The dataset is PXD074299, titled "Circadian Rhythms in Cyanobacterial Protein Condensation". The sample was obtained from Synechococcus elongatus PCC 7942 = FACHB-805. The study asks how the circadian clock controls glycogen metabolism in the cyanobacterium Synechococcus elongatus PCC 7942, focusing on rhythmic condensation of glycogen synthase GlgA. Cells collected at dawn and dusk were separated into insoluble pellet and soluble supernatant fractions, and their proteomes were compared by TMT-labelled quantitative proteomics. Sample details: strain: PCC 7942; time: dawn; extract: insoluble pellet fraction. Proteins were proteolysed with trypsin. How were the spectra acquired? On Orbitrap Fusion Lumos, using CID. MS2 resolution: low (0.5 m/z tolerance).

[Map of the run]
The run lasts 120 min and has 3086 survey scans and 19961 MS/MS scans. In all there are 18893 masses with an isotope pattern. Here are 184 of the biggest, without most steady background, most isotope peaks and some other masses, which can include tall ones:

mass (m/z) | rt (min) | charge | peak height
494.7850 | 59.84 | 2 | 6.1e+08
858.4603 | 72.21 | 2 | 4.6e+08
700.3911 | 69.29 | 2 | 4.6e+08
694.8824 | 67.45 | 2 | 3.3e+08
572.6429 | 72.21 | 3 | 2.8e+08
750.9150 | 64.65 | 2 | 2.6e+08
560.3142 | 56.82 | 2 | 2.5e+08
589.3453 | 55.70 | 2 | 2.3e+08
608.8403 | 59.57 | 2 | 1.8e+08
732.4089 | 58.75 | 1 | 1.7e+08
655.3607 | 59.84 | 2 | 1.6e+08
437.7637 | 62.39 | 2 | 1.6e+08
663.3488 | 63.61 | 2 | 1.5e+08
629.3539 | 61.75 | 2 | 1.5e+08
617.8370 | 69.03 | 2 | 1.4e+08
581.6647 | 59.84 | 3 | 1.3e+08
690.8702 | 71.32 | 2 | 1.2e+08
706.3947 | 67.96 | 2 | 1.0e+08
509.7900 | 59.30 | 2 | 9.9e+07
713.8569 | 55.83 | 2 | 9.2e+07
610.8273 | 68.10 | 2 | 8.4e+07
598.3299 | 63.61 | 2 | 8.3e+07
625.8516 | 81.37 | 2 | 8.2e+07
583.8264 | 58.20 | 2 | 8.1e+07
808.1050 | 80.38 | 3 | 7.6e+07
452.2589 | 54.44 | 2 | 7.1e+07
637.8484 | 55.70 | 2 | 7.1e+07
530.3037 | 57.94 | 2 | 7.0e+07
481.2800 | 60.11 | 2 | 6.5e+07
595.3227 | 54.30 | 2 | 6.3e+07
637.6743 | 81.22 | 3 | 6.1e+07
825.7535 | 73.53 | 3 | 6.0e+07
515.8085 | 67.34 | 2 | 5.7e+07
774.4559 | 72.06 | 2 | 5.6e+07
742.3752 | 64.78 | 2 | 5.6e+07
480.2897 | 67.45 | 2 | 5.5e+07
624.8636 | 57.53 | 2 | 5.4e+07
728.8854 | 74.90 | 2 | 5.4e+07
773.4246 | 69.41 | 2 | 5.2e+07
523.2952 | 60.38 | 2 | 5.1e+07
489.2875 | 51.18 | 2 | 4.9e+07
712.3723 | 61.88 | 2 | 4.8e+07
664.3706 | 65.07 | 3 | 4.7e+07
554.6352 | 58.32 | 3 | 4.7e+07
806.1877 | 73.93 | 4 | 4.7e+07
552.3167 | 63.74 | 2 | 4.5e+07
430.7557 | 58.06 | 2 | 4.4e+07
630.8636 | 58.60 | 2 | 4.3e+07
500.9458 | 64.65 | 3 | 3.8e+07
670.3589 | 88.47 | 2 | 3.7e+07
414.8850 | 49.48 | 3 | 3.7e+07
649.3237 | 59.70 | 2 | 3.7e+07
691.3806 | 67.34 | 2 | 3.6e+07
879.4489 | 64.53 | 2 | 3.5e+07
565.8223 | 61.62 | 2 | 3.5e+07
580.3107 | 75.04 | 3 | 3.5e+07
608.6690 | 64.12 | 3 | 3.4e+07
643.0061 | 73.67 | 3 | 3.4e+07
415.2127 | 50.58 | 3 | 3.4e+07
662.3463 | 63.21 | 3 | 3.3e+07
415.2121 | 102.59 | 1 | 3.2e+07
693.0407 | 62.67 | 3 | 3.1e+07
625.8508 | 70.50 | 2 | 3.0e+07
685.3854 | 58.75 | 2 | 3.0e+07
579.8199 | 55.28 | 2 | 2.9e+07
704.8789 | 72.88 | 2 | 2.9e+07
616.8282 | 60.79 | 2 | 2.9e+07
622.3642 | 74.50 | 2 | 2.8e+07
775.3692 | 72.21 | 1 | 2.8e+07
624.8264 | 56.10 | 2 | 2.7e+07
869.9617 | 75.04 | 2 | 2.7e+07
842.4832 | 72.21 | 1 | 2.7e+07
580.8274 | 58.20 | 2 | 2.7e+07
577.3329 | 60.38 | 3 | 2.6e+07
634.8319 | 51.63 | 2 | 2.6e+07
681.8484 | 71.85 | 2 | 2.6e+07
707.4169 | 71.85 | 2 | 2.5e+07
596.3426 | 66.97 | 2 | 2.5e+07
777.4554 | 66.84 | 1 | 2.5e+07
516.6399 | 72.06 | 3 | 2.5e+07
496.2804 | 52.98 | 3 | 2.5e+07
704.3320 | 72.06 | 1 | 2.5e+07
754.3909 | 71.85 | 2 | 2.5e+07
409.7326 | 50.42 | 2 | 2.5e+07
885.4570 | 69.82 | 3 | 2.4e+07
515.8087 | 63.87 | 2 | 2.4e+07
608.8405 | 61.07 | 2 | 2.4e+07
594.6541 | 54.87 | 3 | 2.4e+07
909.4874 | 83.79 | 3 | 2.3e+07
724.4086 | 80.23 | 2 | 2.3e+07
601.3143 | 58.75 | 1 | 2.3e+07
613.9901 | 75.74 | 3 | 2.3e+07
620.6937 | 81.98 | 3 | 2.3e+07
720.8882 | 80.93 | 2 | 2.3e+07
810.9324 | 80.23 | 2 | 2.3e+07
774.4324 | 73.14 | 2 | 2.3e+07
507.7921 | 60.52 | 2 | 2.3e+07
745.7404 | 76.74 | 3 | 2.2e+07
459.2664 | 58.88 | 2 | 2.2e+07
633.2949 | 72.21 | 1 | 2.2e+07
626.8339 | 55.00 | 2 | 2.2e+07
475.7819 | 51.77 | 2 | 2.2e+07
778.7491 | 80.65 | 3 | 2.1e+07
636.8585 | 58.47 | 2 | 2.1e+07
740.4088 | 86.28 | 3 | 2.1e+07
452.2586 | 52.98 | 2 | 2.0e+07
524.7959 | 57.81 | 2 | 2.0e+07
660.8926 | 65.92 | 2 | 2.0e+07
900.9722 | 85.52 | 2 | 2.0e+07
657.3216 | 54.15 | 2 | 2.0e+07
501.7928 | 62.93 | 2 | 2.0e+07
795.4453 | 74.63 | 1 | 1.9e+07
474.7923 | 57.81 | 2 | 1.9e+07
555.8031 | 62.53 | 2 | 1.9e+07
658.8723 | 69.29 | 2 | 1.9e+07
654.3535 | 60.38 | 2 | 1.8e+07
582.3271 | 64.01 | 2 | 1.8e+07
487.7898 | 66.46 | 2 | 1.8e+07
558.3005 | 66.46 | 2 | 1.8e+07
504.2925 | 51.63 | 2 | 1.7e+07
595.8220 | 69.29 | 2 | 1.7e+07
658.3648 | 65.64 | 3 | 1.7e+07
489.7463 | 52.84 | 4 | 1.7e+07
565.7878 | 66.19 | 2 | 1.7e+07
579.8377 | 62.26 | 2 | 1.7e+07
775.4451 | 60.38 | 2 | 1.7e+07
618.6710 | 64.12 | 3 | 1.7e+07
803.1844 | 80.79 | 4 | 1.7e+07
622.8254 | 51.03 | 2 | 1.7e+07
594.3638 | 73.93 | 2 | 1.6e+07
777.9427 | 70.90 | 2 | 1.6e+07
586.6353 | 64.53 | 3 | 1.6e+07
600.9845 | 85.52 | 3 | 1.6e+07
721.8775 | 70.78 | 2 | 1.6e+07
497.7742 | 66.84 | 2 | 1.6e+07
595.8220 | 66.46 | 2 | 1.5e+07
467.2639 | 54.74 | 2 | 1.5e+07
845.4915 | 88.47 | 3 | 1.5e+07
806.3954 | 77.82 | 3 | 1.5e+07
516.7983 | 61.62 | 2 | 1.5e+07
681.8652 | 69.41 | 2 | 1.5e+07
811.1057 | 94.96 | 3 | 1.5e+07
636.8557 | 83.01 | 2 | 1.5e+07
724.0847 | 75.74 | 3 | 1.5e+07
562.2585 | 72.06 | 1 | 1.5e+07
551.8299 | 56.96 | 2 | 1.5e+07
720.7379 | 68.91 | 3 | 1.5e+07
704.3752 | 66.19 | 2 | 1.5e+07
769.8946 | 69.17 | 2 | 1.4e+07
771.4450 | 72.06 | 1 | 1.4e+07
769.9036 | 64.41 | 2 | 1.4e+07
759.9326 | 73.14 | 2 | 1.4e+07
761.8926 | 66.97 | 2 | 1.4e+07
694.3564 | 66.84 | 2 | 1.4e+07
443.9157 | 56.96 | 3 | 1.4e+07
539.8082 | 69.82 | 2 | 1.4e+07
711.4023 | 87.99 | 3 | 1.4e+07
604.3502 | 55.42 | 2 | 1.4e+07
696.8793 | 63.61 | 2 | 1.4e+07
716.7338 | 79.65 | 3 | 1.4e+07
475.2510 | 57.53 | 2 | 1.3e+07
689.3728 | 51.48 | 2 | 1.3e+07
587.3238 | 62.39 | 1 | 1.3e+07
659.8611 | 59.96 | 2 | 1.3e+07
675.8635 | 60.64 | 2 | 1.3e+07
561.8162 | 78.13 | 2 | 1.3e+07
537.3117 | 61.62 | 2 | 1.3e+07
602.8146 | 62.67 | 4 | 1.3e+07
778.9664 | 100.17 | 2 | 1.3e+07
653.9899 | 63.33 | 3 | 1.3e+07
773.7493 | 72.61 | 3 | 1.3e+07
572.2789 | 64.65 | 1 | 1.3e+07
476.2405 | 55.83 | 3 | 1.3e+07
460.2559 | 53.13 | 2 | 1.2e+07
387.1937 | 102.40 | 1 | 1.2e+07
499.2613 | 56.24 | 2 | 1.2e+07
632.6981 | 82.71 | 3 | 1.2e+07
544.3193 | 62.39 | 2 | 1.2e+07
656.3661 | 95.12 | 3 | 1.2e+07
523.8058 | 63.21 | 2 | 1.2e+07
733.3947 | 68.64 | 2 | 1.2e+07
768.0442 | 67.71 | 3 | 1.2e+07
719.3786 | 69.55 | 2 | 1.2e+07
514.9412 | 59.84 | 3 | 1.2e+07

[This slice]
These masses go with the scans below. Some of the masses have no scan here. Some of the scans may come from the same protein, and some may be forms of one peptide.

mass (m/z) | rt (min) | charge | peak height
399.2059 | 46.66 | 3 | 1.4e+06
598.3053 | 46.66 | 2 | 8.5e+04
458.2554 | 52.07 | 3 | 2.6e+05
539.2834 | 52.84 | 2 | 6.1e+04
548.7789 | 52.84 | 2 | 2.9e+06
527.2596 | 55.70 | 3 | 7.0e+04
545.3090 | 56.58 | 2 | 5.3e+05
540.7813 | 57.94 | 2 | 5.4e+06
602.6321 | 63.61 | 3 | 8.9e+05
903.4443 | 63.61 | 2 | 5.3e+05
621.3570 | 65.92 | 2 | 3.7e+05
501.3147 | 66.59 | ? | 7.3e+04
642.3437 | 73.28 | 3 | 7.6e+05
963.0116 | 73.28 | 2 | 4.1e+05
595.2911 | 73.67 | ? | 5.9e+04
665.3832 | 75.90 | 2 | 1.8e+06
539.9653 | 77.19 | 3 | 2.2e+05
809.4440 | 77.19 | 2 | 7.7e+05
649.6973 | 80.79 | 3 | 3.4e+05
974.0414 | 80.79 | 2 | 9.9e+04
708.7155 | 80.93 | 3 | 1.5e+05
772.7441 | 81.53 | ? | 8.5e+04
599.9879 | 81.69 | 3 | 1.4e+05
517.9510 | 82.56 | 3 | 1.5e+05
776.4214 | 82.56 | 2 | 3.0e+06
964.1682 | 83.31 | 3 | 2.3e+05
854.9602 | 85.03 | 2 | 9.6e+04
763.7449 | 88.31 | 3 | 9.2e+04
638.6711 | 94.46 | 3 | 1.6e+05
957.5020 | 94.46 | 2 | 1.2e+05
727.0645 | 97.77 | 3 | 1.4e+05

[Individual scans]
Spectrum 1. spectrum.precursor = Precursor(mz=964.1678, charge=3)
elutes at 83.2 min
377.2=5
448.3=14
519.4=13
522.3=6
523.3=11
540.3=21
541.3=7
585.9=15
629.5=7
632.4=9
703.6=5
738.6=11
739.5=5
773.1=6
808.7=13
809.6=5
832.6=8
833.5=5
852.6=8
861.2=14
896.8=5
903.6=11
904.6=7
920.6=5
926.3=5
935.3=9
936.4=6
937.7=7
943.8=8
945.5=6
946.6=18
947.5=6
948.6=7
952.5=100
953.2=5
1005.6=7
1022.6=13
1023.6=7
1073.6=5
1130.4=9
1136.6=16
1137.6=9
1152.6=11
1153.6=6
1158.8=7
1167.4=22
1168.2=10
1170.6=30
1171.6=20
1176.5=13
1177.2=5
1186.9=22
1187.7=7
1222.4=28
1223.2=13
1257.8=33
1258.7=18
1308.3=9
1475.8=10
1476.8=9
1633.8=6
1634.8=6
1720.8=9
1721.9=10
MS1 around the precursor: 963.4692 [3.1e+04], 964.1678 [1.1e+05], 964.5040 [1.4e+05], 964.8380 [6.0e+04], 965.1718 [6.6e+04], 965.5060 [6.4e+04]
Assignments: 1257.8 = b27++ or y13; 1170.6 = y12; 1222.4 = b26++; 1186.9 = b25++; 540.3 = b6; 1171.6 = y12 iso1; 1136.6 = b12; 585.9 = y12++; 448.3 = y4; 861.2 = b18++; 808.7 = b17-H2O++; 519.4 = y5; 1022.6 = b11; 1176.5 = y24++; 903.6 = y9; 523.3 = b6-NH3; 738.6 = b15++; 1152.6 = y12-H2O; 1721.9 = b18 iso1; 1475.8 = b15; 1137.6 = b12 iso1; 1476.8 = b15 iso1; 1720.8 = b18; 935.3 = y19++; 1130.4 = b24++; 632.4 = y6; 1308.3 = b28++; 832.6 = y8; 629.5 = y13++; 541.3 = b6 iso1; 1023.6 = b11 iso1; 904.6 = y9 iso1; 1005.6 = b11-NH3; 1153.6 = y12-H2O iso1; 1633.8 = b17; 1634.8 = b17 iso1; 522.3 = b6-H2O; 773.1 = b16-H2O++; 1073.6 = y11; 377.2 = y3; 703.6 = y7; 833.5 = y8 iso1
Best candidate: NAGPSLPNTGINPEISASPGLAEALAATTR
Confidence in the match: confident, 99%

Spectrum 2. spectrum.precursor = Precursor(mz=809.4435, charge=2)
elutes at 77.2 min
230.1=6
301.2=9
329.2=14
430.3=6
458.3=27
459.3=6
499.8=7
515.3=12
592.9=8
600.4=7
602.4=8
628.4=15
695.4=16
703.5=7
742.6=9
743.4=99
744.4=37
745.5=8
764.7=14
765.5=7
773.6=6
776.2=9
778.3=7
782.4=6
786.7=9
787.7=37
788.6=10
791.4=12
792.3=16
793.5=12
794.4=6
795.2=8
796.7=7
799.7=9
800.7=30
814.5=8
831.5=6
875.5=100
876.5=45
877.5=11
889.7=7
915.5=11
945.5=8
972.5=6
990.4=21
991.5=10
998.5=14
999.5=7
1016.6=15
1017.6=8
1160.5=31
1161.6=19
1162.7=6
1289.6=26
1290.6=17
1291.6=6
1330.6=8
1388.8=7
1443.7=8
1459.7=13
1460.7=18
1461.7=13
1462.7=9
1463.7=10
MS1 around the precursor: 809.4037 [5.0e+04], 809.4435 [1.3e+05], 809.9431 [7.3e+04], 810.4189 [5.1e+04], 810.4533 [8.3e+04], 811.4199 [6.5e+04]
Assignments: 875.5 = y7; 743.4 = b5; 876.5 = y7 iso1; 744.4 = b5 iso1; 1160.5 = y10; 800.7 = prec-H2O++; 458.3 = b2; 1289.6 = y11; 990.4 = y8; 1161.6 = y10 iso1; 1290.6 = y11 iso1; 1016.6 = b8; 628.4 = b4; 998.5 = b8-H2O; 329.2 = b1; 515.3 = b3; 915.5 = b7; 991.5 = y8 iso1; 301.2 = a1; 1330.6 = b10; 602.4 = y4; 1017.6 = b8 iso1; 1443.7 = b11; 814.5 = b6; 600.4 = a4; 999.5 = b8-H2O iso1; 703.5 = y5; 430.3 = a2; 459.3 = b2 iso1; 972.5 = y8-H2O
Best candidate: (+229.16)-VEGLDATTWQIR
Confidence in the match: confident, 99%

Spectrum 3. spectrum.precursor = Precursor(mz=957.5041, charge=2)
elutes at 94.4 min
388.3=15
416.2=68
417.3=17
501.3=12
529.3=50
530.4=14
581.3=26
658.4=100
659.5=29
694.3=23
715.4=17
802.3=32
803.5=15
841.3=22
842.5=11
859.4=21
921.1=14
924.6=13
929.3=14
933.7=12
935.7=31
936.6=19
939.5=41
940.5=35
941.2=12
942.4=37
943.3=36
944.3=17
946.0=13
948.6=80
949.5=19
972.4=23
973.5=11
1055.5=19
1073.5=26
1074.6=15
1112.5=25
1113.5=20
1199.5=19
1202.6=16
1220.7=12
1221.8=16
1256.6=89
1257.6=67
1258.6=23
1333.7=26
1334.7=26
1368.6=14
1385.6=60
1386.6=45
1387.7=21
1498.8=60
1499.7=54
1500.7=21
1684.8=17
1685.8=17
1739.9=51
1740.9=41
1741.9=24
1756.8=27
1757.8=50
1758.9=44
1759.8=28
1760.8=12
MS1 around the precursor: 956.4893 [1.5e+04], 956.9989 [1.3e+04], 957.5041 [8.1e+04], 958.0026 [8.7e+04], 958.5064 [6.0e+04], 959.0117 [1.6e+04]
Assignments: 658.4 = b3; 1256.6 = y12; 948.6 = prec-H2O++; 416.2 = b1; 1257.6 = y12 iso1; 1498.8 = y14; 1385.6 = y13; 1499.7 = y14 iso1; 1739.9 = b14; 529.3 = b2; 1386.6 = y13 iso1; 1740.9 = b14 iso1; 942.4 = y8; 802.3 = b5; 659.5 = b3 iso1; 1333.7 = b10; 1073.5 = b8; 1334.7 = b10 iso1; 581.3 = y5; 1112.5 = y10; 972.4 = b7; 694.3 = y6; 841.3 = y7 or b6-H2O; 859.4 = b6; 1113.5 = y10 iso1; 1055.5 = y9; 1199.5 = y11; 417.3 = b1 iso1; 715.4 = b4; 1202.6 = b9-H2O; 803.5 = b5 iso1; 1074.6 = b8 iso1; 388.3 = a1; 1368.6 = y13-NH3; 530.4 = b2 iso1; 501.3 = a2; 1220.7 = b9; 973.5 = b7 iso1
Best candidate: (+229.16)-WIEGSGLTFLGFSDR
Confidence in the match: confident, 99%

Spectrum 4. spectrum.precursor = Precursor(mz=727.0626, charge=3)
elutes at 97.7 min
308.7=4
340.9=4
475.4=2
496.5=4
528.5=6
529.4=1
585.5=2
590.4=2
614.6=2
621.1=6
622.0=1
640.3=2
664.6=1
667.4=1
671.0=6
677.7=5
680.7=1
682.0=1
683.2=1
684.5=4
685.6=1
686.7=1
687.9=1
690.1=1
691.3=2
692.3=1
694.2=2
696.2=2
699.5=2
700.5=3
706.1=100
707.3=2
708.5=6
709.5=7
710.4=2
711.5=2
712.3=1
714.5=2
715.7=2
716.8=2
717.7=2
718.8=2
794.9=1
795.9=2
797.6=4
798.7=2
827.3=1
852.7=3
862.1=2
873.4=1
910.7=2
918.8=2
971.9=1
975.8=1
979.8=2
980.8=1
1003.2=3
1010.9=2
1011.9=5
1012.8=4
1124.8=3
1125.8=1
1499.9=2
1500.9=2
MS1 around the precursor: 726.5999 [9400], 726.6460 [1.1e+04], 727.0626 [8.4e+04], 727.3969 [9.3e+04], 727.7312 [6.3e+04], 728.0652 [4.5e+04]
Assignments: 496.5 = b8-H2O++; 797.6 = b6; 340.9 = y5++; 684.5 = b5; 1124.8 = b9; 1003.2 = b16++; 918.8 = y16++; 862.1 = y15++; 1500.9 = b12 iso1; 910.7 = b7; 1499.9 = b12; 798.7 = b6 iso1; 1125.8 = b9 iso1; 685.6 = b5 iso1
Best candidate: (+229.16)-NIAGVIIVDFIDM(+15.99)DSRR
Confidence in the match: fairly confident, 90%

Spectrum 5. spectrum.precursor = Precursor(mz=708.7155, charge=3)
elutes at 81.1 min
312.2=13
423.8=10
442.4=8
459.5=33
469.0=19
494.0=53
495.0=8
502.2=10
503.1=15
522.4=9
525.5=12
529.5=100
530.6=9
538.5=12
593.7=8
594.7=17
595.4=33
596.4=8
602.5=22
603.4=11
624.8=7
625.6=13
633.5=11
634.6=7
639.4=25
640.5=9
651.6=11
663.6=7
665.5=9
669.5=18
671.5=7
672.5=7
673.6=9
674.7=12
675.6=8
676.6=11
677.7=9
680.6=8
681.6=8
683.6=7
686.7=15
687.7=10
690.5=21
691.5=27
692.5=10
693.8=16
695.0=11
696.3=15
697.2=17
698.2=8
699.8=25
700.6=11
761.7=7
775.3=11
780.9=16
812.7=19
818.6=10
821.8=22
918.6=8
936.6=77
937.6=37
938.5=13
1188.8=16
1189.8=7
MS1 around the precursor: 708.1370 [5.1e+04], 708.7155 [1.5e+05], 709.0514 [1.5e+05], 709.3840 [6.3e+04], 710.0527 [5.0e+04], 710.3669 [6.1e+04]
Assignments: 529.5 = b9-H2O++; 936.6 = y8; 937.6 = y8 iso1; 459.5 = b7++; 639.4 = y5; 602.5 = b4; 469.0 = y8++; 1188.8 = b10; 312.2 = y2; 525.5 = y9++; 538.5 = b9++; 603.4 = b4 iso1; 818.6 = y15++ or a6; 640.5 = y5 iso1; 681.6 = b5-H2O; 1189.8 = b10 iso1; 671.5 = a5
Best candidate: (+229.16)-SATLPFASALPSLPDN(+0.98)HR
Confidence in the match: tentative, 60%

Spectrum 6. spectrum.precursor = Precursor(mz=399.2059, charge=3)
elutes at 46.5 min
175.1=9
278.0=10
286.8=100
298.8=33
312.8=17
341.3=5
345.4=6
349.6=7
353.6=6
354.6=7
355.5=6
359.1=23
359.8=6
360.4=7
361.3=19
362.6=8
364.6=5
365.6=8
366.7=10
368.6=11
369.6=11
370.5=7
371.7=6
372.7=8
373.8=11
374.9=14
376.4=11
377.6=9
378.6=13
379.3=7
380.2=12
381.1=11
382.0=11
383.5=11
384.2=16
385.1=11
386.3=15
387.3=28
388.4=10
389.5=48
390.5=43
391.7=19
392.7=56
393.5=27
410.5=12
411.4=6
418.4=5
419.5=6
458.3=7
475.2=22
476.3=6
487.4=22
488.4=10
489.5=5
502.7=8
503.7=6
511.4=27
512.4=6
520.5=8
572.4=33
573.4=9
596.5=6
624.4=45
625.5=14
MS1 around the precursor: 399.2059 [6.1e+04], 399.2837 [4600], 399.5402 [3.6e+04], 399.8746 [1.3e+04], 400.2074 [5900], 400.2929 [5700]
Assignments: 286.8 = y5++; 624.4 = b3; 572.4 = y5; 511.4 = b7++; 487.4 = b2; 475.2 = y4; 361.3 = y3 or b4++; 312.8 = b3++; 625.5 = b3 iso1; 573.4 = y5 iso1; 175.1 = y1; 596.5 = a3; 419.5 = y7++; 476.3 = y4 iso1; 418.4 = b5++
Best candidate: (+229.16)-EQHPNADR
Confidence in the match: confident, 99%

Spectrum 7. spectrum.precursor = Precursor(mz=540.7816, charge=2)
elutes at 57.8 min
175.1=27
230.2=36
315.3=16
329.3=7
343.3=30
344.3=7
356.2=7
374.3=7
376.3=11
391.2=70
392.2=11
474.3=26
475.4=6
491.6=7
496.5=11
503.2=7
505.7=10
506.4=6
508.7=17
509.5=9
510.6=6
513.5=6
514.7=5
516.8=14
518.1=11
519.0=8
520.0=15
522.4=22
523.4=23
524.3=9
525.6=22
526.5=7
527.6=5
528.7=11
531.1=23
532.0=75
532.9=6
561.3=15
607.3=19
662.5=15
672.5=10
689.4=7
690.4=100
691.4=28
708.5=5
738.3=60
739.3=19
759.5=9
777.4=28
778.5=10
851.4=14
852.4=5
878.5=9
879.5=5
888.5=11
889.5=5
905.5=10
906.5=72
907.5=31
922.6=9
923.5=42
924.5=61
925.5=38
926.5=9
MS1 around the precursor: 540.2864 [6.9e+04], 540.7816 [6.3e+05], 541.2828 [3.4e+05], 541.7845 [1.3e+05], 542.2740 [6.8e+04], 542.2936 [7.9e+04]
Assignments: 690.4 = b4; 532.0 = prec-H2O++; 906.5 = b6; 391.2 = y3; 738.3 = y6; 907.5 = b6 iso1; 343.3 = b1; 691.4 = b4 iso1; 777.4 = b5; 175.1 = y1; 474.3 = b2; 607.3 = y5; 739.3 = y6 iso1; 315.3 = a1; 561.3 = b3; 888.5 = b6-H2O; 392.2 = y3 iso1; 672.5 = b4-H2O; 778.5 = b5 iso1; 759.5 = b5-H2O; 503.2 = y4-NH3; 374.3 = y3-NH3; 475.4 = b2 iso1
Best candidate: (+229.16)-IMSESER
Confidence in the match: confident, 99%

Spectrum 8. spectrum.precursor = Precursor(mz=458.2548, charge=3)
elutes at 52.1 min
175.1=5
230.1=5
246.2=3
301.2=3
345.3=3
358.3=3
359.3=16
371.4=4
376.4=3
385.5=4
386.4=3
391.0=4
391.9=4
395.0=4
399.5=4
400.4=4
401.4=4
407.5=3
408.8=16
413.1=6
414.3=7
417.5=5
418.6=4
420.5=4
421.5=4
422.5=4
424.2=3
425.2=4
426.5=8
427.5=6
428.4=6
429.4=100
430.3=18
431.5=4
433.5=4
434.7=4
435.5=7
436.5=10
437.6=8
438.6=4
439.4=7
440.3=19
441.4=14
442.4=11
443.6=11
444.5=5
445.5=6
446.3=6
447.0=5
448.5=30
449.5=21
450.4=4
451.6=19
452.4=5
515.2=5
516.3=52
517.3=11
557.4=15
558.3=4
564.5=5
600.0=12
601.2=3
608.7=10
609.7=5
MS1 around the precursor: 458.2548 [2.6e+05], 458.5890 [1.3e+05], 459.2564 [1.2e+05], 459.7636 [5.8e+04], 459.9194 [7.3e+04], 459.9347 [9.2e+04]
Assignments: 429.4 = y8++; 516.3 = b4; 408.8 = b7++; 359.3 = y3; 557.4 = y5; 600.0 = b11++; 517.3 = b4 iso1; 175.1 = y1; 558.3 = y5 iso1; 246.2 = y2
Best candidate: (+229.16)-GGGDSGRPTLAR
Confidence in the match: confident, 99%

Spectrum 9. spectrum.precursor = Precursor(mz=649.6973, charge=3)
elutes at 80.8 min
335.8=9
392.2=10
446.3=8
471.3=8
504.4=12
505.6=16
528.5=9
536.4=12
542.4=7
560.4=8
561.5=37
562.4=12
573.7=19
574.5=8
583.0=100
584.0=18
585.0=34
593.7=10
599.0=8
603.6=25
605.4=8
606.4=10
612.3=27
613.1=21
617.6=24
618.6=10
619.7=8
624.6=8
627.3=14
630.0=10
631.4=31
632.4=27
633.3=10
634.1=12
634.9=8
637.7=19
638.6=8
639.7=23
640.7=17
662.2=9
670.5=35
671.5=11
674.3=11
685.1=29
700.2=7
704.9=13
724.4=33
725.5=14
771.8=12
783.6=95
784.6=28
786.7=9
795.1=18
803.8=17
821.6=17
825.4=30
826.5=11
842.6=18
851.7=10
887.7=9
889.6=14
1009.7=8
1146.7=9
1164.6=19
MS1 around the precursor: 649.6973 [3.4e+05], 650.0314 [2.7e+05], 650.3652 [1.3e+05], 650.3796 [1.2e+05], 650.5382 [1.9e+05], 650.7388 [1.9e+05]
Assignments: 583.0 = y10++; 783.6 = b5; 561.5 = y5; 670.5 = b4; 724.4 = y6; 825.4 = y7; 685.1 = b10-H2O++; 784.6 = b5 iso1; 612.3 = b9++; 603.6 = b9-H2O++; 1164.6 = y10; 795.1 = b12++; 842.6 = b13-H2O++; 505.6 = b7++; 725.5 = y6 iso1; 562.4 = y5 iso1; 826.5 = y7 iso1; 671.5 = b4 iso1; 851.7 = b13++; 1009.7 = b7; 446.3 = y4; 471.3 = b2; 542.4 = b3
Best candidate: (+229.16)-LQAQLPELTYDSIAR
Confidence in the match: confident, 99%

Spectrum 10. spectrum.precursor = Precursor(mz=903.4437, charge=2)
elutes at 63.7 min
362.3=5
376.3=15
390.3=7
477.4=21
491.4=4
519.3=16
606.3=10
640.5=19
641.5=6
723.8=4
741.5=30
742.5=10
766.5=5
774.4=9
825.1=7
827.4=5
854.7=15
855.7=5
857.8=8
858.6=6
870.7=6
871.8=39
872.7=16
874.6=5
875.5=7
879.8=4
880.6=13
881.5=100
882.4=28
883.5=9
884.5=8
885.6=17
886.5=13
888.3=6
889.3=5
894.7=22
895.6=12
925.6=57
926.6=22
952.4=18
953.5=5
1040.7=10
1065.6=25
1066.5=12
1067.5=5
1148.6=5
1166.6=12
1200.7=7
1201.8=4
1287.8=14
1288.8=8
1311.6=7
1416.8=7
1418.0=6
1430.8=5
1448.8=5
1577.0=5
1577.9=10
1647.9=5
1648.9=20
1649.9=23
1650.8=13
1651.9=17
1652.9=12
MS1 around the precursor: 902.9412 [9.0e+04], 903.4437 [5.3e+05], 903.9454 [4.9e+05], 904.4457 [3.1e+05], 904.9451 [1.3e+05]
Assignments: 881.5 = b5; 925.6 = y6; 741.5 = y4; 882.4 = b5 iso1; 1065.6 = b7; 894.7 = prec-H2O++; 926.6 = y6 iso1; 477.4 = y2; 640.5 = y3; 952.4 = b6; 519.3 = b2; 376.3 = y1; 854.7 = y5; 1287.8 = y9; 1166.6 = b8; 1066.5 = b7 iso1; 606.3 = b3; 742.5 = y4 iso1; 1040.7 = y7; 1288.8 = y9 iso1; 1200.7 = y8; 1311.6 = b9-H2O; 390.3 = b1; 1416.8 = y10; 1418.0 = y10 iso1; 641.5 = y3 iso1; 1430.8 = b10; 1148.6 = b8-H2O; 766.5 = b4; 855.7 = y5 iso1; 953.5 = b6 iso1; 362.3 = a1; 1201.8 = y8 iso1; 491.4 = a2
Best candidate: (+229.16)-C(+57.02)ESC(+57.02)DALTYTK(+229.16)
Confidence in the match: confident, 99%

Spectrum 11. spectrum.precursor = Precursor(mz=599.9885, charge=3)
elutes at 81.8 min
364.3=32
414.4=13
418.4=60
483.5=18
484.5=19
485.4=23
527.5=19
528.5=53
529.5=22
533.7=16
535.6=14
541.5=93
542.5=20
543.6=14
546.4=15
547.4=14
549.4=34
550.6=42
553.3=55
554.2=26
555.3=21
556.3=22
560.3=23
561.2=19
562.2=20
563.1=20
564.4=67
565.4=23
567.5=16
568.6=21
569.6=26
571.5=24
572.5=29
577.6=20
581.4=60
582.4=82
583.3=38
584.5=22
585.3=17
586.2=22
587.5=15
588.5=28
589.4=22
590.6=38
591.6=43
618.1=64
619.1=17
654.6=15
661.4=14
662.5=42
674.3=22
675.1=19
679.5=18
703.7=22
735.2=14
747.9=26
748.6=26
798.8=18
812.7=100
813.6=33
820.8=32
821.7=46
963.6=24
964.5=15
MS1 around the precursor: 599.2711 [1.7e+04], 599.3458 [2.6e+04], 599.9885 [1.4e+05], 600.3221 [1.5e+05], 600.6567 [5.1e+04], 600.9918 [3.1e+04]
Assignments: 812.7 = b11++; 564.4 = y4; 618.1 = b8++; 418.4 = y6++; 662.5 = b4; 549.4 = b3; 963.6 = b6; 565.4 = y4 iso1; 703.7 = y11++; 679.5 = y5; 964.5 = b6 iso1; 661.4 = y5-H2O
Best candidate: (+229.16)-YGVIWDRDLFER
Confidence in the match: confident, 99%

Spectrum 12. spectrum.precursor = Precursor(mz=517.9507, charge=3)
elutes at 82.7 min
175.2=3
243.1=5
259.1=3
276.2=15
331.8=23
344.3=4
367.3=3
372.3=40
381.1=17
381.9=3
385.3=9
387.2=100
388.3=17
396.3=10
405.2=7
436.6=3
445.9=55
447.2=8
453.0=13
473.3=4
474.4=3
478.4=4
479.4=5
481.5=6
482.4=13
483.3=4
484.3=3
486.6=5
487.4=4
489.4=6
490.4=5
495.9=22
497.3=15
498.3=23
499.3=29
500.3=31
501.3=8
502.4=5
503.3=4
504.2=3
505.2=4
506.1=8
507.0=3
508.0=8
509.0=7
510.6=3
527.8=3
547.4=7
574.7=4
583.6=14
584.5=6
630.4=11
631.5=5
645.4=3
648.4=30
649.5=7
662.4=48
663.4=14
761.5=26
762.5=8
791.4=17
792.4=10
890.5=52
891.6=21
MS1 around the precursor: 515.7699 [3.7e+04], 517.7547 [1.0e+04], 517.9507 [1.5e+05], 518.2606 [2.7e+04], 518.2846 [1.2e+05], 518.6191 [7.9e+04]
Assignments: 387.2 = y3; 445.9 = b6++; 890.5 = b6; 662.4 = y5; 372.3 = b5-H2O++; 648.4 = b4; 761.5 = b5; 498.3 = y4-NH3; 331.8 = y5++; 891.6 = b6 iso1; 791.4 = y6; 388.3 = y3 iso1; 381.1 = b5++; 497.3 = y4-H2O; 663.4 = y5 iso1; 583.6 = b8++; 453.0 = y7++; 630.4 = b4-H2O; 792.4 = y6 iso1; 396.3 = y6++; 762.5 = b5 iso1; 649.5 = b4 iso1; 547.4 = b3; 631.5 = b4-H2O iso1; 175.2 = y1; 645.4 = y5-NH3
Best candidate: (+229.16)-FGLTIEFQPDR
Confidence in the match: confident, 99%

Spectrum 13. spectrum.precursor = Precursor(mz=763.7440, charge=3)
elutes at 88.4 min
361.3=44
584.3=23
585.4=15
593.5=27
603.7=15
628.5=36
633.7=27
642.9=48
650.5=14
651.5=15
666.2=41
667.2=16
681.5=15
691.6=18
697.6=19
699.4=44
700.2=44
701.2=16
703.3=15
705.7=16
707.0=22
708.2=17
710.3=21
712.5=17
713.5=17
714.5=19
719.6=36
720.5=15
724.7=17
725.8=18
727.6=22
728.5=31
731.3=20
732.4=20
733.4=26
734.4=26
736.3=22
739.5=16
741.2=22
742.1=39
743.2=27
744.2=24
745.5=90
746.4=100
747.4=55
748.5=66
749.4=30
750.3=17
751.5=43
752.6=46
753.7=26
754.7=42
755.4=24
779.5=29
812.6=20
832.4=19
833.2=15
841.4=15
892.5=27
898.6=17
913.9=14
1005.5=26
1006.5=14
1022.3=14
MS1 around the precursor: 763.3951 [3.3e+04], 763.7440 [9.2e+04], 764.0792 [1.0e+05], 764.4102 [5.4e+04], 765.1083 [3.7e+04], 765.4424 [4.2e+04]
Assignments: 748.5 = b4; 642.9 = b10++; 699.4 = b11++; 666.2 = y6; 749.4 = b4 iso1; 779.5 = y7; 593.5 = b9++; 892.5 = y8; 812.6 = b13++; 898.6 = b15++; 667.2 = y6 iso1
Best candidate: (+229.16)-QFQDAGHTAVLIIGDFTAR
Confidence in the match: confident, 99%

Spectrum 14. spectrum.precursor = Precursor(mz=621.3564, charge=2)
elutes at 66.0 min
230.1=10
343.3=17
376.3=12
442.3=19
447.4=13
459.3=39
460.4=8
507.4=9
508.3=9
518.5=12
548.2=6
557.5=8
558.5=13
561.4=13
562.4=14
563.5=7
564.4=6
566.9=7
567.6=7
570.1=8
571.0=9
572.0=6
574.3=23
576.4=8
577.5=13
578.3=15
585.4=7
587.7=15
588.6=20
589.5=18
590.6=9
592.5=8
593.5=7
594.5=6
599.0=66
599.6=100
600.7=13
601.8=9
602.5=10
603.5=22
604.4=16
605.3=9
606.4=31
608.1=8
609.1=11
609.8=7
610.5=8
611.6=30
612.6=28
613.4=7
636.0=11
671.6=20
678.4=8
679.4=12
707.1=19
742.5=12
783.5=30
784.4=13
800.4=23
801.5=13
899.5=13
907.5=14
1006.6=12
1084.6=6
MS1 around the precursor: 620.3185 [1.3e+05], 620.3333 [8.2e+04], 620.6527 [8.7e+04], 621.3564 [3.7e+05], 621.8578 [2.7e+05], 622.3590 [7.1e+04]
Assignments: 459.3 = y4; 783.5 = b5; 574.3 = y5; 800.4 = y7; 442.3 = b2; 343.3 = b1; 801.5 = y7 iso1; 899.5 = y8; 784.4 = b5 iso1; 230.1 = y4++; 460.4 = y4 iso1
Best candidate: (+229.16)-IVPEDLNGR
Confidence in the match: fairly confident, 95%

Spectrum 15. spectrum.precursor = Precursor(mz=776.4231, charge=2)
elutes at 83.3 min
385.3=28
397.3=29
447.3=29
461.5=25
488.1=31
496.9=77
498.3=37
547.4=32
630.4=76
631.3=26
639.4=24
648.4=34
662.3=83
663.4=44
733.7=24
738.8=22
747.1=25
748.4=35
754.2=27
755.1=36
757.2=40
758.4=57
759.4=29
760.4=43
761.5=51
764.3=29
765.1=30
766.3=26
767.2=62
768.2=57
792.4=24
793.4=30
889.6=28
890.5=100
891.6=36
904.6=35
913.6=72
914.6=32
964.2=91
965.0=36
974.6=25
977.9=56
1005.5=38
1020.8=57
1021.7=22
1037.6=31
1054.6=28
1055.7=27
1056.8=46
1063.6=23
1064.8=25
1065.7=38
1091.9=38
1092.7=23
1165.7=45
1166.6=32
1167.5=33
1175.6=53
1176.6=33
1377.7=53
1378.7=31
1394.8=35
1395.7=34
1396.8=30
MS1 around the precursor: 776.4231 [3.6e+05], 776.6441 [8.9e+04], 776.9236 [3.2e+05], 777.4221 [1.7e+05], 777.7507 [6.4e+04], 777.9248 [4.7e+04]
The same neutral mass as scan 12, in a different charge state. The peaks in common include scan 12's b3, b4, b5, b6 and y5.
Assignments: 890.5 = b6; 662.3 = y5; 630.4 = b4-H2O; 767.2 = prec-H2O++; 1377.7 = b10; 1175.6 = y10; 761.5 = b5; 1165.7 = b8; 663.4 = y5 iso1; 1005.5 = y8; 891.6 = b6 iso1; 904.6 = y7; 648.4 = b4; 1176.6 = y10 iso1; 1166.6 = b8 iso1; 547.4 = b3; 1378.7 = b10 iso1; 1037.6 = b7; 631.3 = b4-H2O iso1
Best candidate: (+229.16)-FGLTIEFQPDR
Confidence in the match: confident, 99%

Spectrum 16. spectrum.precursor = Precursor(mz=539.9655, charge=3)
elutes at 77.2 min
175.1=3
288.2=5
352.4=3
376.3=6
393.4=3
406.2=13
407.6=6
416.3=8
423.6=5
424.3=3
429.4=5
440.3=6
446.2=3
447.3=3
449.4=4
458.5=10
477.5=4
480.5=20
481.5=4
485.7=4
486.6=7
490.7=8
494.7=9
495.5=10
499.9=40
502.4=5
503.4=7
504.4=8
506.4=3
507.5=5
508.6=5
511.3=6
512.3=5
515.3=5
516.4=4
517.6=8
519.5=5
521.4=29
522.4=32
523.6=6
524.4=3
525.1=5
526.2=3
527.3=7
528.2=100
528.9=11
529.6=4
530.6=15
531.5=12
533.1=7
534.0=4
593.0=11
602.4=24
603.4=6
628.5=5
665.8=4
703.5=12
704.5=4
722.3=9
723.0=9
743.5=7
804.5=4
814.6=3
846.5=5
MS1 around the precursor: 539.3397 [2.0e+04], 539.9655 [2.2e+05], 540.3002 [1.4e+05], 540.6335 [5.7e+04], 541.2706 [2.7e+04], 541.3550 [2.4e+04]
Same neutral mass as scan 2, in a different charge state and at about the same time. Recurring here: that scan's b3, b4, b5, b6, y4 and y5.
Assignments: 499.9 = b8-H2O++; 602.4 = y4; 703.5 = y5; 593.0 = b9-H2O++; 458.5 = b7++ or b2; 722.3 = b11++; 416.3 = y3; 743.5 = b5; 603.4 = y4 iso1; 288.2 = y2; 628.5 = b4; 515.3 = b3; 704.5 = y5 iso1; 804.5 = y6; 814.6 = b6
Best candidate: (+229.16)-VEGLDATTWQIR
Confidence in the match: confident, 99%

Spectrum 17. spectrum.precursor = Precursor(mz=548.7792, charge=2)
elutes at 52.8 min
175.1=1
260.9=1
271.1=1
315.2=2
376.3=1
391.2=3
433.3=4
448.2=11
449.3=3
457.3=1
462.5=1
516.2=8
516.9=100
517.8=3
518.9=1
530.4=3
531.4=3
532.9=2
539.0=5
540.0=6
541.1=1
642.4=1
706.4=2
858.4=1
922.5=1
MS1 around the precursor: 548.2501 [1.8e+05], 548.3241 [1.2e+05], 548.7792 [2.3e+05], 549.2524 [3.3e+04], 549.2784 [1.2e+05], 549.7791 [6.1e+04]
Against scan 7, this peptide measures about 16.00 Da heavier. Recurring here: that scan's y1 and y3. Shifted by that mass: that scan's b4 to 706.4, b6 to 922.5.
Assignments: 540.0 = prec-H2O++; 391.2 = y3; 706.4 = b4; 922.5 = b6; 175.1 = y1
Best candidate: (+229.16)-IM(+15.99)SESER
Confidence in the match: fairly confident, 90%

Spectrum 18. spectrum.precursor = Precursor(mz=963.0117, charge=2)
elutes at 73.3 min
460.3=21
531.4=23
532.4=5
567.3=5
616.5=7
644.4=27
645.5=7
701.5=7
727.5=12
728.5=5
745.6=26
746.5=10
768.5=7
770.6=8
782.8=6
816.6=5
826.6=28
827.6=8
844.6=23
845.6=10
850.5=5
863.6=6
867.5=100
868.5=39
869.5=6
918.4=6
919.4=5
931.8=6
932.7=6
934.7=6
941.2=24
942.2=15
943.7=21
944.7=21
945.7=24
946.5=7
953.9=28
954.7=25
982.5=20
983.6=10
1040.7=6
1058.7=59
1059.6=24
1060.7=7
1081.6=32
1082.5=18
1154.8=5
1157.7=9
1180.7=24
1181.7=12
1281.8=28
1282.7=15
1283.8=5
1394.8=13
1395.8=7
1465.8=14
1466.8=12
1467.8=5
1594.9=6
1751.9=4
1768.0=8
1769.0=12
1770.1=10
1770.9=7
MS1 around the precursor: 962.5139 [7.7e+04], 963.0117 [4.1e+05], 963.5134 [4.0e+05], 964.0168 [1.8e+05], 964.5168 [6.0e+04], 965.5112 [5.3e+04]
Assignments: 867.5 = y8; 1058.7 = b8; 868.5 = y8 iso1; 1081.6 = y10; 826.6 = b6-H2O; 1281.8 = y12; 953.9 = prec-H2O++; 644.4 = b4; 745.6 = b5; 1180.7 = y11; 1059.6 = b8 iso1; 531.4 = b3; 844.6 = b6; 943.7 = b7; 460.3 = b2; 982.5 = y9; 1082.5 = y10 iso1; 1282.7 = y12 iso1; 1465.8 = y14; 1394.8 = y13; 1466.8 = y14 iso1; 727.5 = b5-H2O; 1181.7 = y11 iso1; 983.6 = y9 iso1; 746.5 = b5 iso1; 845.6 = b6 iso1; 1157.7 = b9; 827.6 = b6-H2O iso1; 1395.8 = y13 iso1; 768.5 = y7; 616.5 = a4; 645.5 = b4 iso1; 1040.7 = b8-H2O; 1594.9 = y15; 567.3 = y5; 850.5 = y8-NH3; 816.6 = a6; 532.4 = b3 iso1
Best candidate: (+229.16)-TEALTVVDVNSGSFTR
Confidence in the match: confident, 99%

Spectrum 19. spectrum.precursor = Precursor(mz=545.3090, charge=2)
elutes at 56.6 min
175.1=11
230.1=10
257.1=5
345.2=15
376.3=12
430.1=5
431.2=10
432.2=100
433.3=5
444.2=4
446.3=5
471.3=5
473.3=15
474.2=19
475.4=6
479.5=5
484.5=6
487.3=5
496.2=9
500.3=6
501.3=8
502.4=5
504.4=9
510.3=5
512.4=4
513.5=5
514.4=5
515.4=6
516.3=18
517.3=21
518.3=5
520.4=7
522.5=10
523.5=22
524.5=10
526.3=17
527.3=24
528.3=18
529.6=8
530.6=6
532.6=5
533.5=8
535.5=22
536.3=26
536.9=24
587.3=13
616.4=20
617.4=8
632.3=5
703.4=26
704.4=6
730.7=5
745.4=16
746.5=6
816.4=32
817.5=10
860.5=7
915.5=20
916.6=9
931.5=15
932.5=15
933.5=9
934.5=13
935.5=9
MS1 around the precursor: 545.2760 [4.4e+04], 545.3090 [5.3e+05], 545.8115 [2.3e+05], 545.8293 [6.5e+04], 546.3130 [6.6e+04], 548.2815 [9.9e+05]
Assignments: 816.4 = b6; 703.4 = b5; 536.3 = prec-H2O++; 616.4 = y6; 915.5 = b7; 474.2 = b2; 745.4 = y7; 345.2 = b1; 175.1 = y1; 817.5 = b6 iso1; 916.6 = b7 iso1; 617.4 = y6 iso1; 746.5 = y7 iso1; 704.4 = b5 iso1; 475.4 = b2 iso1; 515.4 = y5; 257.1 = y2-NH3; 632.3 = b4; 446.3 = a2
Best candidate: (+229.16)-DETGAIVR
Confidence in the match: confident, 99%

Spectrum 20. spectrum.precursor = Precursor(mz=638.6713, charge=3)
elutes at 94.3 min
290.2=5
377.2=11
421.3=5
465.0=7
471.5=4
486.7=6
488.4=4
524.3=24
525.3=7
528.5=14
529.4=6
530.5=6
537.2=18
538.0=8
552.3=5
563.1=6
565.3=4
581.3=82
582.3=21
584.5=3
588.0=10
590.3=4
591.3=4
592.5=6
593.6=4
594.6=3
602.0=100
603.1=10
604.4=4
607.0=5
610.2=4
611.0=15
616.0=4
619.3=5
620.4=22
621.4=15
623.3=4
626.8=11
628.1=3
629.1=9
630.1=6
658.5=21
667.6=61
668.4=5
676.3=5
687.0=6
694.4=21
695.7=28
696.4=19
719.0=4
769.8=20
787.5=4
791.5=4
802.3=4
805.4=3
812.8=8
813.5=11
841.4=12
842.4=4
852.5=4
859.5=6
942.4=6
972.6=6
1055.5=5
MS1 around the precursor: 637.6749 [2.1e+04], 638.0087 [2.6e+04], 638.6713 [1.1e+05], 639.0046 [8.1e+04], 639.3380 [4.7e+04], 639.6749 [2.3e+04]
Same neutral mass as scan 3, at another charge and at about the same time. Shared peaks include scan 3's b6, b7, y5, y6, y8 and y9.
Assignments: 602.0 = b9-H2O++; 581.3 = y5; 667.6 = b10++; 695.7 = b11++; 524.3 = y4; 658.5 = b10-H2O++ or b3; 694.4 = y6; 582.3 = y5 iso1; 769.8 = b12++; 537.2 = b8++; 611.0 = b9++; 528.5 = y9++ or b8-H2O++; 841.4 = y7 or b6-H2O; 377.2 = y3; 629.1 = y12++; 525.3 = y4 iso1; 859.5 = b6; 942.4 = y8; 972.6 = b7; 290.2 = y2; 421.3 = y7++; 1055.5 = y9
Best candidate: (+229.16)-WIEGSGLTFLGFSDR
Confidence in the match: confident, 99%

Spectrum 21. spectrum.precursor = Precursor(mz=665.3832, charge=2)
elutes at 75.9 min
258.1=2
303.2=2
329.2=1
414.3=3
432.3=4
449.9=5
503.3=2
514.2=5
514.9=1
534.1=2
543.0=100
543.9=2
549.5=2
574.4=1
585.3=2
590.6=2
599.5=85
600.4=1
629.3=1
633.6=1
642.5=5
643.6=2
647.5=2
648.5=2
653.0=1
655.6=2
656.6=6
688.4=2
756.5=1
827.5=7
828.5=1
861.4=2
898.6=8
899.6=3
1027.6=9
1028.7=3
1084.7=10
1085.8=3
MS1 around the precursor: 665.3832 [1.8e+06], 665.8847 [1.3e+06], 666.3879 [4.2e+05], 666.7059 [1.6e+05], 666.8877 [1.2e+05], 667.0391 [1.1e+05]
Assignments: 1084.7 = b9; 1027.6 = b8; 898.6 = b7; 827.5 = b6; 656.6 = prec-H2O++; 642.5 = b4; 432.3 = y4; 1028.7 = b8 iso1; 1085.8 = b9 iso1; 899.6 = b7 iso1; 688.4 = y7; 503.3 = y5; 643.6 = b4 iso1; 828.5 = b6 iso1; 756.5 = b5
Best candidate: (+229.16)-VTLVNAAEGLN
Confidence in the match: confident, 99%

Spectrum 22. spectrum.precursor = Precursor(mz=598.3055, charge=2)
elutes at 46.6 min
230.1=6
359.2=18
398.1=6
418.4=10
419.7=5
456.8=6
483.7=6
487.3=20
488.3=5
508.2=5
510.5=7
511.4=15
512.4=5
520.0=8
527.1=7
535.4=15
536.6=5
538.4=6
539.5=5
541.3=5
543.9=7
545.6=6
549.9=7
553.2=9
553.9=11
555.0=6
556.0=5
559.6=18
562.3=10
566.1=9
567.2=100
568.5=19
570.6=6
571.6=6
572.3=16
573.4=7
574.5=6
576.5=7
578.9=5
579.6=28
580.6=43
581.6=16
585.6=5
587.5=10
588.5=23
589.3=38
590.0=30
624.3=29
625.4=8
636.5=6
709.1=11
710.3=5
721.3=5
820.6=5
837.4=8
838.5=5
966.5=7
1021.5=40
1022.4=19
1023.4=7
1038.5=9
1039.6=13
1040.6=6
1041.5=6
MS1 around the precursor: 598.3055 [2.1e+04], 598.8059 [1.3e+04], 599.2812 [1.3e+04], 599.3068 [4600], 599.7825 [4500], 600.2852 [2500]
Same neutral mass as scan 6, in a different charge state and at about the same time. The peaks in common include that scan's b2, b3, b5++, b7++ and y5.
Assignments: 1021.5 = b7; 589.3 = prec-H2O++; 624.3 = b3; 487.3 = b2; 1022.4 = b7 iso1; 359.2 = b1; 572.3 = y5; 511.4 = b7++; 418.4 = b5++; 625.4 = b3 iso1; 837.4 = y7; 573.4 = y5 iso1; 488.3 = b2 iso1; 838.5 = y7 iso1; 721.3 = b4
Best candidate: (+229.16)-EQHPNADR
Confidence in the match: confident, 99%

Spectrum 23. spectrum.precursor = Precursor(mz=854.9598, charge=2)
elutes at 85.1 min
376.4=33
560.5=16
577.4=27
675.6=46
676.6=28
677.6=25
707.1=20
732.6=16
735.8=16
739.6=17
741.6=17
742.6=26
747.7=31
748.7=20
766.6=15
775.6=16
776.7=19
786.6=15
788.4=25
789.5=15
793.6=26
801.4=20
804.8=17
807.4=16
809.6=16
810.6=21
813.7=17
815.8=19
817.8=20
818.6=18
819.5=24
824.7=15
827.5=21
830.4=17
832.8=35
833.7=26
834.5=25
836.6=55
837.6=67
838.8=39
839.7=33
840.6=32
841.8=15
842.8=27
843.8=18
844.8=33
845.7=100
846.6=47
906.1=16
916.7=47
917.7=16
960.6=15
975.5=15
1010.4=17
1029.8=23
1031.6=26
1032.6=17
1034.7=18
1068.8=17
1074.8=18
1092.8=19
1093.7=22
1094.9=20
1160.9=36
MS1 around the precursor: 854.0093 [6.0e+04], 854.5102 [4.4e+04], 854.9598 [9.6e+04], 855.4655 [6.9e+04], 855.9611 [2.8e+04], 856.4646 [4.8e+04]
Assignments: 845.7 = y6; 916.7 = y7; 675.6 = y4; 376.4 = y1; 793.6 = b6; 1029.8 = y8; 1034.7 = b9; 917.7 = y7 iso1; 560.5 = y3
Best candidate: YNSEWLAGLDLAK(+229.16)
Confidence in the match: confident, 99%

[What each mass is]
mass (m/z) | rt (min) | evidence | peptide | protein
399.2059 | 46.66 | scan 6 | (+229.16)-EQHPNADR | pheT
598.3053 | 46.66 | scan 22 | (+229.16)-EQHPNADR | pheT
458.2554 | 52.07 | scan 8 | (+229.16)-GGGDSGRPTLAR | Ribonuclease, Rne/Rng family (Q31PW1)
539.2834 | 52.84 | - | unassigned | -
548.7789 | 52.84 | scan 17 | (+229.16)-IM(+15.99)SESER | Ribonuclease, Rne/Rng family (Q31PW1)
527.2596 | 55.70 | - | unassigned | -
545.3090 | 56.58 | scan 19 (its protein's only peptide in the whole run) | (+229.16)-DETGAIVR | histidine kinase (Q31NI2) (rests on one peptide)
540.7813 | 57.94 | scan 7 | (+229.16)-IMSESER | Ribonuclease, Rne/Rng family (Q31PW1)
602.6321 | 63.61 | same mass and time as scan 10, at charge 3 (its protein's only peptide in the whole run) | (+229.16)-C(+57.02)ESC(+57.02)DALTYTK(+229.16) | accD (rests on one peptide)
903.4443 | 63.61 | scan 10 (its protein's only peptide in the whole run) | (+229.16)-C(+57.02)ESC(+57.02)DALTYTK(+229.16) | accD (rests on one peptide)
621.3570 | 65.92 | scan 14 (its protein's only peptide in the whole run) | (+229.16)-IVPEDLNGR | magnesium chelatase (Q31LA2) (rests on one peptide)
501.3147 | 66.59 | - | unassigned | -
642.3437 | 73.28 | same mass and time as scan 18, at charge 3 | (+229.16)-TEALTVVDVNSGSFTR | Ribonuclease, Rne/Rng family (Q31PW1)
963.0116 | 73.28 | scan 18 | (+229.16)-TEALTVVDVNSGSFTR | Ribonuclease, Rne/Rng family (Q31PW1)
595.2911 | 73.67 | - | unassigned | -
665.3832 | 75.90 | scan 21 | (+229.16)-VTLVNAAEGLN | petF
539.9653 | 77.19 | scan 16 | (+229.16)-VEGLDATTWQIR | N-acetylmuramoyl-L-alanine amidase (Q31KM9)
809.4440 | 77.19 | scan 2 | (+229.16)-VEGLDATTWQIR | N-acetylmuramoyl-L-alanine amidase (Q31KM9)
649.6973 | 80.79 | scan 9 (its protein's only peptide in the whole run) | (+229.16)-LQAQLPELTYDSIAR | cpmA (rests on one peptide)
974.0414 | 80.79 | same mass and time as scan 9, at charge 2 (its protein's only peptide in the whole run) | (+229.16)-LQAQLPELTYDSIAR | cpmA (rests on one peptide)
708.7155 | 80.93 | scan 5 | (+229.16)-SATLPFASALPSLPDN(+0.98)HR (uncertain) | prs, if the peptide is right
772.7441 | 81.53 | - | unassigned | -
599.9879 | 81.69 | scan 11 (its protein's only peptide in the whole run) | (+229.16)-YGVIWDRDLFER | aroB (rests on one peptide)
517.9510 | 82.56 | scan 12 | (+229.16)-FGLTIEFQPDR | pheT
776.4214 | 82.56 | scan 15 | (+229.16)-FGLTIEFQPDR | pheT
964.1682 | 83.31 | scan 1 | NAGPSLPNTGINPEISASPGLAEALAATTR | Ribonuclease, Rne/Rng family (Q31PW1)
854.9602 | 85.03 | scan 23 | YNSEWLAGLDLAK(+229.16) | tyrS
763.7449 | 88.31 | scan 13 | (+229.16)-QFQDAGHTAVLIIGDFTAR | tyrS
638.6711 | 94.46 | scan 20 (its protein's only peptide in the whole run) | (+229.16)-WIEGSGLTFLGFSDR | syc1184_c (rests on one peptide)
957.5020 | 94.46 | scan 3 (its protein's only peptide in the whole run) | (+229.16)-WIEGSGLTFLGFSDR | syc1184_c (rests on one peptide)
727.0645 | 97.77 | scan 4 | (+229.16)-NIAGVIIVDFIDM(+15.99)DSRR | Ribonuclease, Rne/Rng family (Q31PW1)

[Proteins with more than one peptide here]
- Scans 1, 4, 7, 8, 17 and 18: 5 peptides of Ribonuclease, Rne/Rng family (Synpcc7942_0878, Q31PW1). These scans cover residues 188-194, 343-358, 385-401, 560-589 and 683-694 of its 808 residues.
- Scans 6, 12, 15 and 22: 2 peptides of Phenylalanine--tRNA ligase beta subunit (pheT, P74764). These scans cover residues 54-61 and 638-648 of its 810 residues.
- Scans 13 and 23: 2 peptides of Tyrosine--tRNA ligase (tyrS, Q31K19). These scans cover residues 66-84 and 130-142 of its 402 residues.